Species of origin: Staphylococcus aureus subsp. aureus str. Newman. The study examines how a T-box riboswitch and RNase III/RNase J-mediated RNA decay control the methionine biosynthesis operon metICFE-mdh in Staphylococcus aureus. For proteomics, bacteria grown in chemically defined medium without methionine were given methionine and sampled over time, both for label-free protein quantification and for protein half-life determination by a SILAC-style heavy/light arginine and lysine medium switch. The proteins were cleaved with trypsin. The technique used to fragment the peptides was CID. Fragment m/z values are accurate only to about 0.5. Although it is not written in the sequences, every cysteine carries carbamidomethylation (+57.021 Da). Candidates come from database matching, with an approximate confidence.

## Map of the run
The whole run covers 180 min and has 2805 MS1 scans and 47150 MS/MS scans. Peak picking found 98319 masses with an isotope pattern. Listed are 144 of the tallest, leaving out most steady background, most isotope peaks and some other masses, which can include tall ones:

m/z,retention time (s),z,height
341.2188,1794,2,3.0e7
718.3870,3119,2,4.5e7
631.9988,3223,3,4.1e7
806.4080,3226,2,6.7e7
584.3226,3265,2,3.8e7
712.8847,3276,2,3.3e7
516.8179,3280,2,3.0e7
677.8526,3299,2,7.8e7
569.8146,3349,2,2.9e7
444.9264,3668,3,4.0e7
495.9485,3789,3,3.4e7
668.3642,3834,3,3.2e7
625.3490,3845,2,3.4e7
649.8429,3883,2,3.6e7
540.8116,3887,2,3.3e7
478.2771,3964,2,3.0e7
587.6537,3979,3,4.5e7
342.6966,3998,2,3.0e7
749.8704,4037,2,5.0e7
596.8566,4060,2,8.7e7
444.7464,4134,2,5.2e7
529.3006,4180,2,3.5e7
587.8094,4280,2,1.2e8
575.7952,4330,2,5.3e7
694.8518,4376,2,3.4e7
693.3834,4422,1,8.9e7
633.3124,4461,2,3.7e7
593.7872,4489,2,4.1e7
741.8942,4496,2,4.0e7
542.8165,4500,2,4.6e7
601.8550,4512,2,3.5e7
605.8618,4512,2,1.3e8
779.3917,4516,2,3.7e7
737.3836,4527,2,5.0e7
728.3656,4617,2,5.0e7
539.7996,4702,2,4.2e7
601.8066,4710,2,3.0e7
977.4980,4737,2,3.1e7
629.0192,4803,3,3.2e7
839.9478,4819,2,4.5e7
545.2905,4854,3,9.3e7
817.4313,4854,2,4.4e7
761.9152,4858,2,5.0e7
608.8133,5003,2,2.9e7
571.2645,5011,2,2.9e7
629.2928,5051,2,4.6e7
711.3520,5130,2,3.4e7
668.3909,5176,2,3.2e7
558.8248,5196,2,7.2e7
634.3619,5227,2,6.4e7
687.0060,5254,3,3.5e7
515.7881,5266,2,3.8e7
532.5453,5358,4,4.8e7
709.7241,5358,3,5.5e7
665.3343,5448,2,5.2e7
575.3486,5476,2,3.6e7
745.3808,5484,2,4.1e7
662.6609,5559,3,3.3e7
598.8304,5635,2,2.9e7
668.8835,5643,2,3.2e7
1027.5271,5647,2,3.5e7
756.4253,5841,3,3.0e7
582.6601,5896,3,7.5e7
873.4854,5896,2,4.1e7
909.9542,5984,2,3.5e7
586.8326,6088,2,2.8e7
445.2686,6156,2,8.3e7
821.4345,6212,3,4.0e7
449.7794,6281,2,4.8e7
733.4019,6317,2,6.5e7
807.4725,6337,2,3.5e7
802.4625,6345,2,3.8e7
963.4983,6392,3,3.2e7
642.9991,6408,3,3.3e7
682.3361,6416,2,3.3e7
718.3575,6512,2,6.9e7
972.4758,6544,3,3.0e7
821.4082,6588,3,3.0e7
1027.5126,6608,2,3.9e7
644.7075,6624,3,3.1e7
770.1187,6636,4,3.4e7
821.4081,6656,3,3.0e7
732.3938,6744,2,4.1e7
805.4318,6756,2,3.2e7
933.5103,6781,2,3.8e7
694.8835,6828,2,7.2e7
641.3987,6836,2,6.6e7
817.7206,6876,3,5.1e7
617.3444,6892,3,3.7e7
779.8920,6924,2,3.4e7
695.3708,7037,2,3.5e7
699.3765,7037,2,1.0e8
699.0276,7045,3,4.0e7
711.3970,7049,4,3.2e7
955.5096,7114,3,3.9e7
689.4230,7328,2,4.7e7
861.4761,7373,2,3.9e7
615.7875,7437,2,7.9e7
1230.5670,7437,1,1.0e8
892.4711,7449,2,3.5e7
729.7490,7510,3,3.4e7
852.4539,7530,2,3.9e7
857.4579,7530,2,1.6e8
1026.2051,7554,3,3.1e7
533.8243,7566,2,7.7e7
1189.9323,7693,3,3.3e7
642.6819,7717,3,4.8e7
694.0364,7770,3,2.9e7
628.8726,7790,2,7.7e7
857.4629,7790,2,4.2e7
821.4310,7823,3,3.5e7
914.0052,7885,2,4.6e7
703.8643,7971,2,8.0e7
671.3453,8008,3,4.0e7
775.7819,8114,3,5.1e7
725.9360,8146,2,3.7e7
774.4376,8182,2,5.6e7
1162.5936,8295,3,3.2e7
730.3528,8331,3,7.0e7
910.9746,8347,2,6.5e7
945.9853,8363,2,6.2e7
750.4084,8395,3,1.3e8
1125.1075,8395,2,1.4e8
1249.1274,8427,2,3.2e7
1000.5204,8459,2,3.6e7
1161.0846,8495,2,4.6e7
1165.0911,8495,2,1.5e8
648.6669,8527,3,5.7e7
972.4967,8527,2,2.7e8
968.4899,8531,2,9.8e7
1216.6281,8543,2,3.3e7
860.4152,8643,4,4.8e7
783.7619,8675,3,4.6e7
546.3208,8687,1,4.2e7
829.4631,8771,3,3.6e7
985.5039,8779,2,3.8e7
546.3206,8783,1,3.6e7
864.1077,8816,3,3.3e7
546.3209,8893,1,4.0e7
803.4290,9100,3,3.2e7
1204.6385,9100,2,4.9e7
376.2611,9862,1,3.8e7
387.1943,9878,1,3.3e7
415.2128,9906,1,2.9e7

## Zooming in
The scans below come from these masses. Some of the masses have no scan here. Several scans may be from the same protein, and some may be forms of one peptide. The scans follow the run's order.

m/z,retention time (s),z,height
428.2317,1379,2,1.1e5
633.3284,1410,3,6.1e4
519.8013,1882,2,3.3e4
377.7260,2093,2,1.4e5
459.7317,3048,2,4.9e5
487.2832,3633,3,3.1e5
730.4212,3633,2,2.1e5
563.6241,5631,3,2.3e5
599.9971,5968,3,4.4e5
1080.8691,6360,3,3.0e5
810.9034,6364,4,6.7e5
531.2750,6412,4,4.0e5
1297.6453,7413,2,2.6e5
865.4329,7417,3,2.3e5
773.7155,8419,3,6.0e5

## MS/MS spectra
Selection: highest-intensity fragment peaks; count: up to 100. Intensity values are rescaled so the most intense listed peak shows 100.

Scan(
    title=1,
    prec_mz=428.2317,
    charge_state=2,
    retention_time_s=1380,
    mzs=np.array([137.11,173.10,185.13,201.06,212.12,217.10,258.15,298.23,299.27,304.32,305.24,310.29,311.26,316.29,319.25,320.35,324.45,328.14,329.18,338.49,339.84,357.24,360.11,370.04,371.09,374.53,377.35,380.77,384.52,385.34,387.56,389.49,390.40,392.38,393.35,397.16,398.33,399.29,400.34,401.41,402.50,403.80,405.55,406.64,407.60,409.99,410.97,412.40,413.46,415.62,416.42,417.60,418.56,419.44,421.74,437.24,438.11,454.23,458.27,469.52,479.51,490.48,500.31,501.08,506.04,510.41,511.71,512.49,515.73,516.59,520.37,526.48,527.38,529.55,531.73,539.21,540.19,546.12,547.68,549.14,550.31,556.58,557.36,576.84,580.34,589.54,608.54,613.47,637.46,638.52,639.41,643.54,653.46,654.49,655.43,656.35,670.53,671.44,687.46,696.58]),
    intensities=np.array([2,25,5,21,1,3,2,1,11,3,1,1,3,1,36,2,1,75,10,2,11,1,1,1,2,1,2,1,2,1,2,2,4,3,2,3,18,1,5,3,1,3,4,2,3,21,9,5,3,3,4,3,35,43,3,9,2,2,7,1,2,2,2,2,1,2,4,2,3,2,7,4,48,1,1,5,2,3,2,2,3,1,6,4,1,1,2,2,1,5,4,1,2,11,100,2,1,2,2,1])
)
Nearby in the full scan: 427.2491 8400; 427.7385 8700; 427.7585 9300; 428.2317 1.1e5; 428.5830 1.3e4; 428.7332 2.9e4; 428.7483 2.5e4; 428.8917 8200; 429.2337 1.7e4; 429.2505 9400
Best match: SLQEVNR(+10)
Certainty: low
Lower-ranked matches: SIQEVNR(+10) - low
These differ only by I and L, which have the same mass.
Fragment assignments, assuming the first: 185.13: y1, 299.27: y2, 398.33: y3, 527.38: y4, 655.43: y5, 328.14: y5++, 201.06: b2, 458.27: b4, 557.36: b5, 319.25: y5-H2O++, 311.26: b3-H2O, 654.49: b6-NH3, 173.10: a2, 419.44: p-H2O++, 399.29: y3 iso1, 656.35: y5 iso1

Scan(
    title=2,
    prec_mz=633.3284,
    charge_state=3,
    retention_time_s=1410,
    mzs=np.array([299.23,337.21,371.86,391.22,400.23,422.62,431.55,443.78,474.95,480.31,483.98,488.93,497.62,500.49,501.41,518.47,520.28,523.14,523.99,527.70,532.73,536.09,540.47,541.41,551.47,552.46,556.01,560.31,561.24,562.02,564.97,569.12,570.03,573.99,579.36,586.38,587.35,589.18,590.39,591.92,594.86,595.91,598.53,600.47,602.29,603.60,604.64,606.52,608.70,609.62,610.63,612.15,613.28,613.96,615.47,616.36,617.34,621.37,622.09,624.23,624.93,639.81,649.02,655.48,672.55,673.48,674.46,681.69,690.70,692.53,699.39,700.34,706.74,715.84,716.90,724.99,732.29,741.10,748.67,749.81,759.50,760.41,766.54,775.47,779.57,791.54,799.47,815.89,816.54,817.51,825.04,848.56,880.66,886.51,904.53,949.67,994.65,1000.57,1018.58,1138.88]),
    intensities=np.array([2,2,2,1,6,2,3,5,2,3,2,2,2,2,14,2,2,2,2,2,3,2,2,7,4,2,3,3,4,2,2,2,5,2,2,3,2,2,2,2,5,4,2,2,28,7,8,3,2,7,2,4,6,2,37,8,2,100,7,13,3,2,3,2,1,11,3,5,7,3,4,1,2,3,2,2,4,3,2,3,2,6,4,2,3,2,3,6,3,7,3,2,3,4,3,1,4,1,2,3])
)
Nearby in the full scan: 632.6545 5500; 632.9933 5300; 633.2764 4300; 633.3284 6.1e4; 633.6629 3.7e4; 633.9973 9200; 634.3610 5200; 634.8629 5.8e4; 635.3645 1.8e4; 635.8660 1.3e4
Best match: LK(+8)VTGNASTNSGSATTTNR(+10)
Certainty: very high
Fragment assignments: 400.23: y3, 602.29: y5, 673.48: y6, 760.41: y7, 817.51: y8, 904.53: y9, 560.31: y11++, 775.47: y16++, 825.04: y17++, 621.37: b6, 692.53: b7, 779.57: b8, 994.65: b10, 541.41: b11++, 699.39: b15++, 501.41: y4 or y10-NH3++, 604.64: b13-H2O++ or b13-NH3++

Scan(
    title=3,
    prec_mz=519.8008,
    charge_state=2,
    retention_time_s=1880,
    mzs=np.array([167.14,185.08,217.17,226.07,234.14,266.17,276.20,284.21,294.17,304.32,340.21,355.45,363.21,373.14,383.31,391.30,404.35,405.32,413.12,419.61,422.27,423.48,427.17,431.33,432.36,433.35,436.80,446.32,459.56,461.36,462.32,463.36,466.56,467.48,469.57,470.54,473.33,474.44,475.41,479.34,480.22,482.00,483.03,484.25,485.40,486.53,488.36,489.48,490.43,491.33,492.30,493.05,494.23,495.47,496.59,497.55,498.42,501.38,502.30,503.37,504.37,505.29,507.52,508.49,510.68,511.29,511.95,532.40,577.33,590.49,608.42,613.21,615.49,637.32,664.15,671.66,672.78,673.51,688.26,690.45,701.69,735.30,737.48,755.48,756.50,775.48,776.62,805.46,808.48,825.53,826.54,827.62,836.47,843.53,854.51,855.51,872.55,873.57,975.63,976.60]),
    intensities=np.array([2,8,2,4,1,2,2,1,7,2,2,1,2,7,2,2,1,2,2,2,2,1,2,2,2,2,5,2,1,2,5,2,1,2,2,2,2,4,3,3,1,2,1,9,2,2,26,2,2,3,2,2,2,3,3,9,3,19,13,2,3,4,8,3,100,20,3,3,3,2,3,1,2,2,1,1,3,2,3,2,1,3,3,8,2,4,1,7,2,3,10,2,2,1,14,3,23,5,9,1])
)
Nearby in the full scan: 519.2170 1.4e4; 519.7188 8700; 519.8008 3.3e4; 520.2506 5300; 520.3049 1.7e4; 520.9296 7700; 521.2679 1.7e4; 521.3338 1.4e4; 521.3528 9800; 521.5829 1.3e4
Best match: R(+10)PSGVTFVR(+10)
Certainty: very high
Fragment assignments: 532.40: y4, 775.48: y7, 872.55: y8, 436.80: y8++, 608.42: b6, 755.48: b7, 854.51: b8, 167.14: y1-H2O, 737.48: b7-H2O, 836.47: b8-H2O, 479.34: a5, 826.54: a8, 510.68: p-H2O++, 756.50: b7 iso1, 776.62: y7 iso1, 873.57: y8 iso1

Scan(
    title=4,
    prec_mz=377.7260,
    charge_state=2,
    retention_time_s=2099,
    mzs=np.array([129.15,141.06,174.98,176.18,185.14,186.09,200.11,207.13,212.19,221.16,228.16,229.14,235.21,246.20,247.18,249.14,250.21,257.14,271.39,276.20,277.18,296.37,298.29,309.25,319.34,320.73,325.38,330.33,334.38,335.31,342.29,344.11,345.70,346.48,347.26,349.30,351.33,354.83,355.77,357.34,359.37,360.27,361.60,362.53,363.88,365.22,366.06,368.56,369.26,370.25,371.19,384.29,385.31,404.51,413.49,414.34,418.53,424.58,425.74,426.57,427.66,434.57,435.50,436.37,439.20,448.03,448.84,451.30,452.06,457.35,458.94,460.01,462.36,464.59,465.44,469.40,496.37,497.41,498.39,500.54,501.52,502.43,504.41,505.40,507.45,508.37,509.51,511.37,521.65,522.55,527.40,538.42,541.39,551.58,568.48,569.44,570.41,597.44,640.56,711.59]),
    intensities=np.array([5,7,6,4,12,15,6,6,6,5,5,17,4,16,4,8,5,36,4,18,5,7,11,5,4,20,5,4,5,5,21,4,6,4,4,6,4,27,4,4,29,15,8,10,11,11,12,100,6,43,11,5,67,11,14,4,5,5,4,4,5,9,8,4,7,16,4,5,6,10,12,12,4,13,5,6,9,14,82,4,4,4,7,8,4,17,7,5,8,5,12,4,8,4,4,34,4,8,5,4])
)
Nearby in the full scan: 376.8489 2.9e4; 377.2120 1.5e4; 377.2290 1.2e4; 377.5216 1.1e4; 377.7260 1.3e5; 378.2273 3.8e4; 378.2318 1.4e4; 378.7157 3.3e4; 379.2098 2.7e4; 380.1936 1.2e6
Best match: GGAALSIR(+10)
Certainty: very high
Fragment assignments: 185.14: y1, 298.29: y2, 385.31: y3, 498.39: y4, 569.44: y5, 320.73: y6++, 186.09: b3, 257.14: b4, 370.25: b5, 457.35: b6, 342.29: a5, 368.56: p-H2O++, 371.19: b5 iso1

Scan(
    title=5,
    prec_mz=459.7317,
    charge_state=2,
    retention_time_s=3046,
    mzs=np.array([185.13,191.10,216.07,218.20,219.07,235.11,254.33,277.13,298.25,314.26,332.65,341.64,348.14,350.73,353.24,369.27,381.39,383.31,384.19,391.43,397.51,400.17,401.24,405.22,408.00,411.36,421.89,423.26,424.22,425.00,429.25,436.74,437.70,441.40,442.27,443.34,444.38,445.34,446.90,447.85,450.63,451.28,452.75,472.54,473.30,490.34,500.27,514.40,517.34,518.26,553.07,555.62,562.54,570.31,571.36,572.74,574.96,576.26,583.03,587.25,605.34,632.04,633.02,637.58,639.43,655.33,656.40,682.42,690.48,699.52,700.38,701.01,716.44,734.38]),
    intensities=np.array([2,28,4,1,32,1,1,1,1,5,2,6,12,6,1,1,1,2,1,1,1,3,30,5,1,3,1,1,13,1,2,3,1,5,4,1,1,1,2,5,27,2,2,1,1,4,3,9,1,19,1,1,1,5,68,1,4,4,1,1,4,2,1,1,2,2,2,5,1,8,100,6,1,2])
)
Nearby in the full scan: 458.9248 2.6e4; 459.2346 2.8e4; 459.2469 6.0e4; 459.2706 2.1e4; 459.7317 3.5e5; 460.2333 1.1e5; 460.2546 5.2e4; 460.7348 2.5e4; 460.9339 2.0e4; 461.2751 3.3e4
Best match: AFEGLSER(+10)
Certainty: very high
Fragment assignments: 314.26: y2, 401.24: y3, 514.40: y4, 571.36: y5, 700.38: y6, 350.73: y6++, 424.22: y7++, 219.07: b2, 348.14: b3, 405.22: b4, 518.26: b5, 605.34: b6, 682.42: y6-H2O, 500.27: b5-H2O, 191.10: a2, 490.34: a5, 450.63: p-H2O++

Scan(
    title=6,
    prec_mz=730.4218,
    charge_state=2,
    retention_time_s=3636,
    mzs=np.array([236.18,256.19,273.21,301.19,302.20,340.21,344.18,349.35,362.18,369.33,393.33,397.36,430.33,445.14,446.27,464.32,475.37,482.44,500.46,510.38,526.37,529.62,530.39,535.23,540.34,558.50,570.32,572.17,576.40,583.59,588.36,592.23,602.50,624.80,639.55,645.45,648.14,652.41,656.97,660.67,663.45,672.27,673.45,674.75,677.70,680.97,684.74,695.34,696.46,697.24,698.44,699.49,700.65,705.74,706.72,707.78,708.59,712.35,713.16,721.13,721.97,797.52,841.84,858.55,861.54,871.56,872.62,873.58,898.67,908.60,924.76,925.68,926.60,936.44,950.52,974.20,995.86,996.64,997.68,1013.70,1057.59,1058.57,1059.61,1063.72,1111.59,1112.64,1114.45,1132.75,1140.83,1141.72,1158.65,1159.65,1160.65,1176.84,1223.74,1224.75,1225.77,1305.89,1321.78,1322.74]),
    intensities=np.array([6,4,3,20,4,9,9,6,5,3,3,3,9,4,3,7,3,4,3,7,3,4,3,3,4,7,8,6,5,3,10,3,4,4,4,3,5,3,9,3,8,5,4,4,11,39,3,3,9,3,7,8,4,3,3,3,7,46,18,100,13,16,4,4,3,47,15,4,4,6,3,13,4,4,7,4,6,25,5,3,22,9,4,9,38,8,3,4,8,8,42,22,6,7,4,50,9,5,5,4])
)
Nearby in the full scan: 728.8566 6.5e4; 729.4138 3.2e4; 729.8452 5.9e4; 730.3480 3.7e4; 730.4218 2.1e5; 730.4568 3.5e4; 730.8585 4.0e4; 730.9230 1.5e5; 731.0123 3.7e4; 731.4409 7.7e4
Best match: VK(+8)IDAQTGEILEK(+8)
Certainty: very high
Fragment assignments: 397.36: y3, 510.38: y4, 639.55: y5, 696.46: y6, 797.52: y7, 925.68: y8, 996.64: y9, 1111.59: y10, 1224.75: y11, 680.97: y12++, 236.18: b2, 349.35: b3, 464.32: b4, 663.45: b6, 950.52: b9, 1063.72: b10, 1176.84: b11, 1305.89: b12, 908.60: y8-NH3, 645.45: b6-H2O, 1158.65: b11-H2O, 721.13: p-H2O++, 926.60: y8 iso1, 997.68: y9 iso1, 1112.64: y10 iso1, 1159.65: b11-H2O iso1, 1225.77: y11 iso1

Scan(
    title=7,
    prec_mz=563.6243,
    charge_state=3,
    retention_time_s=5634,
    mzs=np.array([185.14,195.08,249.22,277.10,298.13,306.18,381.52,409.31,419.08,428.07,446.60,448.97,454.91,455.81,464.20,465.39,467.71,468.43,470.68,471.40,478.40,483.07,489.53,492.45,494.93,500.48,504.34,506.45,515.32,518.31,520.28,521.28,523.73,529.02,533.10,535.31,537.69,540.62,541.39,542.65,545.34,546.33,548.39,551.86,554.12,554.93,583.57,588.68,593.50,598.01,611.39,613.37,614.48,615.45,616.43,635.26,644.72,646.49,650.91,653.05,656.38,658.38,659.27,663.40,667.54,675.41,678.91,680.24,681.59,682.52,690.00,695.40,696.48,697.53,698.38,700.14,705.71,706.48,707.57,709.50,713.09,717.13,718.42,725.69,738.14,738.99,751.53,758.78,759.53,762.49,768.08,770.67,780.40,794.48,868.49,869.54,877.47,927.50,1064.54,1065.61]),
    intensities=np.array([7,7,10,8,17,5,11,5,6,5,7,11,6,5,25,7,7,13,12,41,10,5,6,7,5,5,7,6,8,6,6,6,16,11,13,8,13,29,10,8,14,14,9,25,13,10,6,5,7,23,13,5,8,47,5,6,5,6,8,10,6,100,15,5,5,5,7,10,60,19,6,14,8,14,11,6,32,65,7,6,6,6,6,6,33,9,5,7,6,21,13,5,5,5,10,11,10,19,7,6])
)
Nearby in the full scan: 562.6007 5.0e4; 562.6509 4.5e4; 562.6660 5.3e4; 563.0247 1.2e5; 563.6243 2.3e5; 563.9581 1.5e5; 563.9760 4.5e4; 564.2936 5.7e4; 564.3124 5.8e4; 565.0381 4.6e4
Best match: CTHIVSNDFFTLVK(+8)
Certainty: very high
Fragment assignments: 468.43: y4, 615.45: y5, 762.49: y6, 877.47: y7, 927.50: b8, 464.20: b8++, 537.69: b9++, 718.42: b12++, 768.08: b13++, 705.71: y12-H2O++, 529.02: b9-H2O++, 653.05: b11-H2O++, 611.39: b5 or b10++, 616.43: y5 iso1

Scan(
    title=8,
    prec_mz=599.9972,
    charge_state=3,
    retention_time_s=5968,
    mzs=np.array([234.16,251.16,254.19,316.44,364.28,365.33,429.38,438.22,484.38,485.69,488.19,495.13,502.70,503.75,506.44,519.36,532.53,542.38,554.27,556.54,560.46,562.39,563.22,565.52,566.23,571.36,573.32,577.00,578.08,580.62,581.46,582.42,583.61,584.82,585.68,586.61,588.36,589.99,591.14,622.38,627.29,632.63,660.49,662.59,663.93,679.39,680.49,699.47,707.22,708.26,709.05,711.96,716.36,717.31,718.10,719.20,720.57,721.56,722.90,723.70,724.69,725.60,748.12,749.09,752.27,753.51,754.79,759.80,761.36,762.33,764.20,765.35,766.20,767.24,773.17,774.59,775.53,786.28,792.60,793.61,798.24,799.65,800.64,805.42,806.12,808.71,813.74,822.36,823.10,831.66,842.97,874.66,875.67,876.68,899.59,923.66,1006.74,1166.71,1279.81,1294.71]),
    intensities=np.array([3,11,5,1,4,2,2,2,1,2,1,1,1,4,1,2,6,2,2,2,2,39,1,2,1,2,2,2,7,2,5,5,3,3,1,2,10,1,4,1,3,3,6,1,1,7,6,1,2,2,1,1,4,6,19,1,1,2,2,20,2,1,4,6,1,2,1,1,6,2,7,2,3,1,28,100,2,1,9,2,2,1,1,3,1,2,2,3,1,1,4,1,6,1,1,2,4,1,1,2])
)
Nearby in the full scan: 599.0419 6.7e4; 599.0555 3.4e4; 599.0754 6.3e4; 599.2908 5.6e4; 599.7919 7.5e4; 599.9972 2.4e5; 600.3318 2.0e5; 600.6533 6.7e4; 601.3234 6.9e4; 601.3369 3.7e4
Best match: LHIDEALMNELK(+8)EVK(+8)
Certainty: very high
Fragment assignments: 254.19: y2, 875.67: y7, 1006.74: y8, 503.75: y8++, 660.49: y11++, 718.10: y12++, 774.59: y13++, 842.97: y14++, 562.39: y14+++, 251.16: b2, 364.28: b3, 679.39: b6, 792.60: b7, 773.17: b13++, 793.61: b7 iso1, 876.68: y7 iso1

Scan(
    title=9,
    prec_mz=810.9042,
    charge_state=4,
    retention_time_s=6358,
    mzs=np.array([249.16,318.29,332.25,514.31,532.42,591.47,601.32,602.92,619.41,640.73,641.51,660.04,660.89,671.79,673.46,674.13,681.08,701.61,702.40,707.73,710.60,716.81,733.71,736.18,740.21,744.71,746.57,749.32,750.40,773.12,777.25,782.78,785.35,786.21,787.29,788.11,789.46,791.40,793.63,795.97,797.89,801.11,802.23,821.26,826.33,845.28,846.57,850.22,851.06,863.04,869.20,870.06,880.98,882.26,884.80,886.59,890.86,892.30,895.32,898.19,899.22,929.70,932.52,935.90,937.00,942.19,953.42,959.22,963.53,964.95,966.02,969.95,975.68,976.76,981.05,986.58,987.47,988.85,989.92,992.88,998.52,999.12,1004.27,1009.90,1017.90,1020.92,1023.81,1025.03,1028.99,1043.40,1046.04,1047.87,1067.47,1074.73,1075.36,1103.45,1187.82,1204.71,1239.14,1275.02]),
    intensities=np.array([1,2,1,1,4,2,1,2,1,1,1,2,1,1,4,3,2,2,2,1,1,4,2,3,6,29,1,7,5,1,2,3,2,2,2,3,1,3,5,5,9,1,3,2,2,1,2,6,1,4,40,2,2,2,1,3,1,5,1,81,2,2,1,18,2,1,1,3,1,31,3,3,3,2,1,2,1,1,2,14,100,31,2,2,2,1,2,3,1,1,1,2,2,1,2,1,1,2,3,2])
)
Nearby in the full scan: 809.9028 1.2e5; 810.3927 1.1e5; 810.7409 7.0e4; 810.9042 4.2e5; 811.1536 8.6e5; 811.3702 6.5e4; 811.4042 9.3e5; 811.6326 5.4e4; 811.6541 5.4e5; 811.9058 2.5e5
Best match: TFTSLSGANDVVAHELTHGVTQETANLEYK(+8)
Certainty: very high
Fragment assignments: 846.57: y7, 975.68: y8, 1204.71: y10, 681.08: y12++, 1025.03: y18++, 869.20: y24+++, 898.19: y25+++, 935.90: y26+++, 964.95: y27+++, 998.52: y28+++, 532.42: b5-H2O, 976.76: y8 iso1

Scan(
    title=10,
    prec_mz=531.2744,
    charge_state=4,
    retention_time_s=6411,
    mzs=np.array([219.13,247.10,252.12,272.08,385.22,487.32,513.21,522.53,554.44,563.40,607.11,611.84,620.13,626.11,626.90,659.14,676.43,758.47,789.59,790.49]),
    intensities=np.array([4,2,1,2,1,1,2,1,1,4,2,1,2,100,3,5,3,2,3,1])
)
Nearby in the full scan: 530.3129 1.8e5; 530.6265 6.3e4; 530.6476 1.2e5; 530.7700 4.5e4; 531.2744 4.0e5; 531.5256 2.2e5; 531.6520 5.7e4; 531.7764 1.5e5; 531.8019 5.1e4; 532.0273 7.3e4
Best match: FVGMSEK(+8)LDGLELFHPER(+10)
Certainty: high
Fragment assignments: 563.40: y14+++, 626.11: y16+++, 247.10: b2, 219.13: a2

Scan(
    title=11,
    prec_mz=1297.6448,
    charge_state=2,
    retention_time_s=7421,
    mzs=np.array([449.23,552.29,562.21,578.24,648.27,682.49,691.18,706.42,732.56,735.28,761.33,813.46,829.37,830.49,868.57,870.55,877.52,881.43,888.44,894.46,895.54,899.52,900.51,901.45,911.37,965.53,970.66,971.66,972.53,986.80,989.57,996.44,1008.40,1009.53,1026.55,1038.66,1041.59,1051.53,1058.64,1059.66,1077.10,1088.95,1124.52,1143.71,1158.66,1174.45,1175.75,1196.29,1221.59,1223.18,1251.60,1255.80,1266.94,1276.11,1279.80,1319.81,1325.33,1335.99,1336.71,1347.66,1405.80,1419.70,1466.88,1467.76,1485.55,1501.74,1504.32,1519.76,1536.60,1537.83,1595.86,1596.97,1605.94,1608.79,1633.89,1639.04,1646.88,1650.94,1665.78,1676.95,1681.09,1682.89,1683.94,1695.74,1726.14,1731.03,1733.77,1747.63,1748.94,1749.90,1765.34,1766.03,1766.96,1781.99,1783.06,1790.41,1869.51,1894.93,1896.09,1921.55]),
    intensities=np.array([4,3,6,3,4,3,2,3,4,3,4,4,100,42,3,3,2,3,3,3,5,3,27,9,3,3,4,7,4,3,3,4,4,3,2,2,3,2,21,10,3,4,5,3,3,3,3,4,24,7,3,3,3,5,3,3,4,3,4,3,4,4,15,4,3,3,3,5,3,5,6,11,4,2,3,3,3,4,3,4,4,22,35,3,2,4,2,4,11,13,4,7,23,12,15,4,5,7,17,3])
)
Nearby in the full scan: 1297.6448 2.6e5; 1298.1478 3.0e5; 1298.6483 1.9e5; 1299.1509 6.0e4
Best match: VNNDGSILVSEMNYSAAPGILTYR(+10)
Certainty: very high
Fragment assignments: 449.23: y3, 732.56: y6, 829.37: y7, 900.51: y8, 1058.64: y10, 1221.59: y11, 1466.88: y13, 1682.89: y15, 1781.99: y16, 1894.93: y17, 813.46: b8, 1766.03: b17, 1041.59: y10-NH3, 1665.78: y15-NH3, 682.49: b7-H2O, 894.46: b9-H2O, 895.54: b9-NH3, 1519.76: b14-NH3, 1676.95: b16-H2O, 1748.94: b17-NH3, 830.49: y7 iso1, 901.45: y8 iso1, 1059.66: y10 iso1, 1467.76: y13 iso1, 1749.90: b17-NH3 iso1, 1783.06: y16 iso1

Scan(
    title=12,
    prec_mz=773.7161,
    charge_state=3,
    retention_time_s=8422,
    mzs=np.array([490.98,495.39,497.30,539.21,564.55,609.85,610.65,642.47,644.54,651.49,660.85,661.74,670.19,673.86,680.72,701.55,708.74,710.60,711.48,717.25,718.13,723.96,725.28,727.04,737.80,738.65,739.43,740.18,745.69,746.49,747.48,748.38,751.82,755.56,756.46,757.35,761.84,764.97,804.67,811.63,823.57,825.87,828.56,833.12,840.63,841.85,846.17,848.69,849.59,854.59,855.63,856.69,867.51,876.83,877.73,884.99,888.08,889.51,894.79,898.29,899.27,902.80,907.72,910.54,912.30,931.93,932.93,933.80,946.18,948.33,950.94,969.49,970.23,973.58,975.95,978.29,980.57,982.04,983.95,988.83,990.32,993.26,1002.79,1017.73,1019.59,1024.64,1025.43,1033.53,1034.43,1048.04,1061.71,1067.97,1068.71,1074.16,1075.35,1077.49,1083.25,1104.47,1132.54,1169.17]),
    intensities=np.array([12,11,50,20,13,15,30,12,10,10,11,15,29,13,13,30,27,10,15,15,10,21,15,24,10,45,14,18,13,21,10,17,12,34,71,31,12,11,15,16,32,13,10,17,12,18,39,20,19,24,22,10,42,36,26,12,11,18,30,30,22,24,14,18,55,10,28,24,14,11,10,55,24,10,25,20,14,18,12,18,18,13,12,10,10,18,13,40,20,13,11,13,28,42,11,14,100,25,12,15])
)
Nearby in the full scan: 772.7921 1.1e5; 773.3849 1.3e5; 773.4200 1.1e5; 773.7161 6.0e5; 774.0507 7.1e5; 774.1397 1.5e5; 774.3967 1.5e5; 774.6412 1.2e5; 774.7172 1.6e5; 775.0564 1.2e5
Best match: MR(+10)ESSFTLDDFLEQLDQVK(+8)
Certainty: very high
Fragment assignments: 497.30: y4, 738.65: y6, 867.51: y7, 980.57: y8, 564.55: y9++, 748.38: b6, 1077.49: b9, 912.30: b15++, 969.49: b16++, 1033.53: b17++, 1083.25: b18++, 1074.16: b18-H2O++, 727.04: b12++ or y12-H2O++

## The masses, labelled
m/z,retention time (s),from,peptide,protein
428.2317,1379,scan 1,SLQEVNR(+10) (I or L uncertain),ffh
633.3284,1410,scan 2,LK(+8)VTGNASTNSGSATTTNR(+10),sle1
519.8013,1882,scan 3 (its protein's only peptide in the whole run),R(+10)PSGVTFVR(+10),cca (rests on one peptide)
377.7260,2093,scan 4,GGAALSIR(+10),ffh
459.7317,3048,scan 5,AFEGLSER(+10),ffh
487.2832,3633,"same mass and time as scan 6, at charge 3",VK(+8)IDAQTGEILEK(+8),aur
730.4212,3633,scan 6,VK(+8)IDAQTGEILEK(+8),aur
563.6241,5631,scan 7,CTHIVSNDFFTLVK(+8),manA1
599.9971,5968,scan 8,LHIDEALMNELK(+8)EVK(+8),ffh
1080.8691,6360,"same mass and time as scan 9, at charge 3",TFTSLSGANDVVAHELTHGVTQETANLEYK(+8),aur
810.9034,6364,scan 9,TFTSLSGANDVVAHELTHGVTQETANLEYK(+8),aur
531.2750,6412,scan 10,FVGMSEK(+8)LDGLELFHPER(+10),ffh
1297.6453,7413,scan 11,VNNDGSILVSEMNYSAAPGILTYR(+10),sle1
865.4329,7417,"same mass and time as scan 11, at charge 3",VNNDGSILVSEMNYSAAPGILTYR(+10),sle1
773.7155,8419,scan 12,MR(+10)ESSFTLDDFLEQLDQVK(+8),ffh

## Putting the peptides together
- Scans 1, 4, 5, 8, 10 and 12: 6 peptides of Signal recognition particle protein (ffh, A0A0H3K7R7). These scans cover residues 2-9, 196-210, 257-264, 273-290, 324-342 and 409-415 of its 455 residues.
- Scans 2 and 11: 2 peptides of N-acetylmuramoyl-L-alanine amidase sle1 (sle1, P0C1U7). These scans cover residues 199-217 and 297-320 of its 334 residues.
- Scans 6 and 9: 2 peptides of Neutral metalloproteinase (aur, A0A0H3KFC0). These scans cover residues 190-202 and 339-368 of its 509 residues.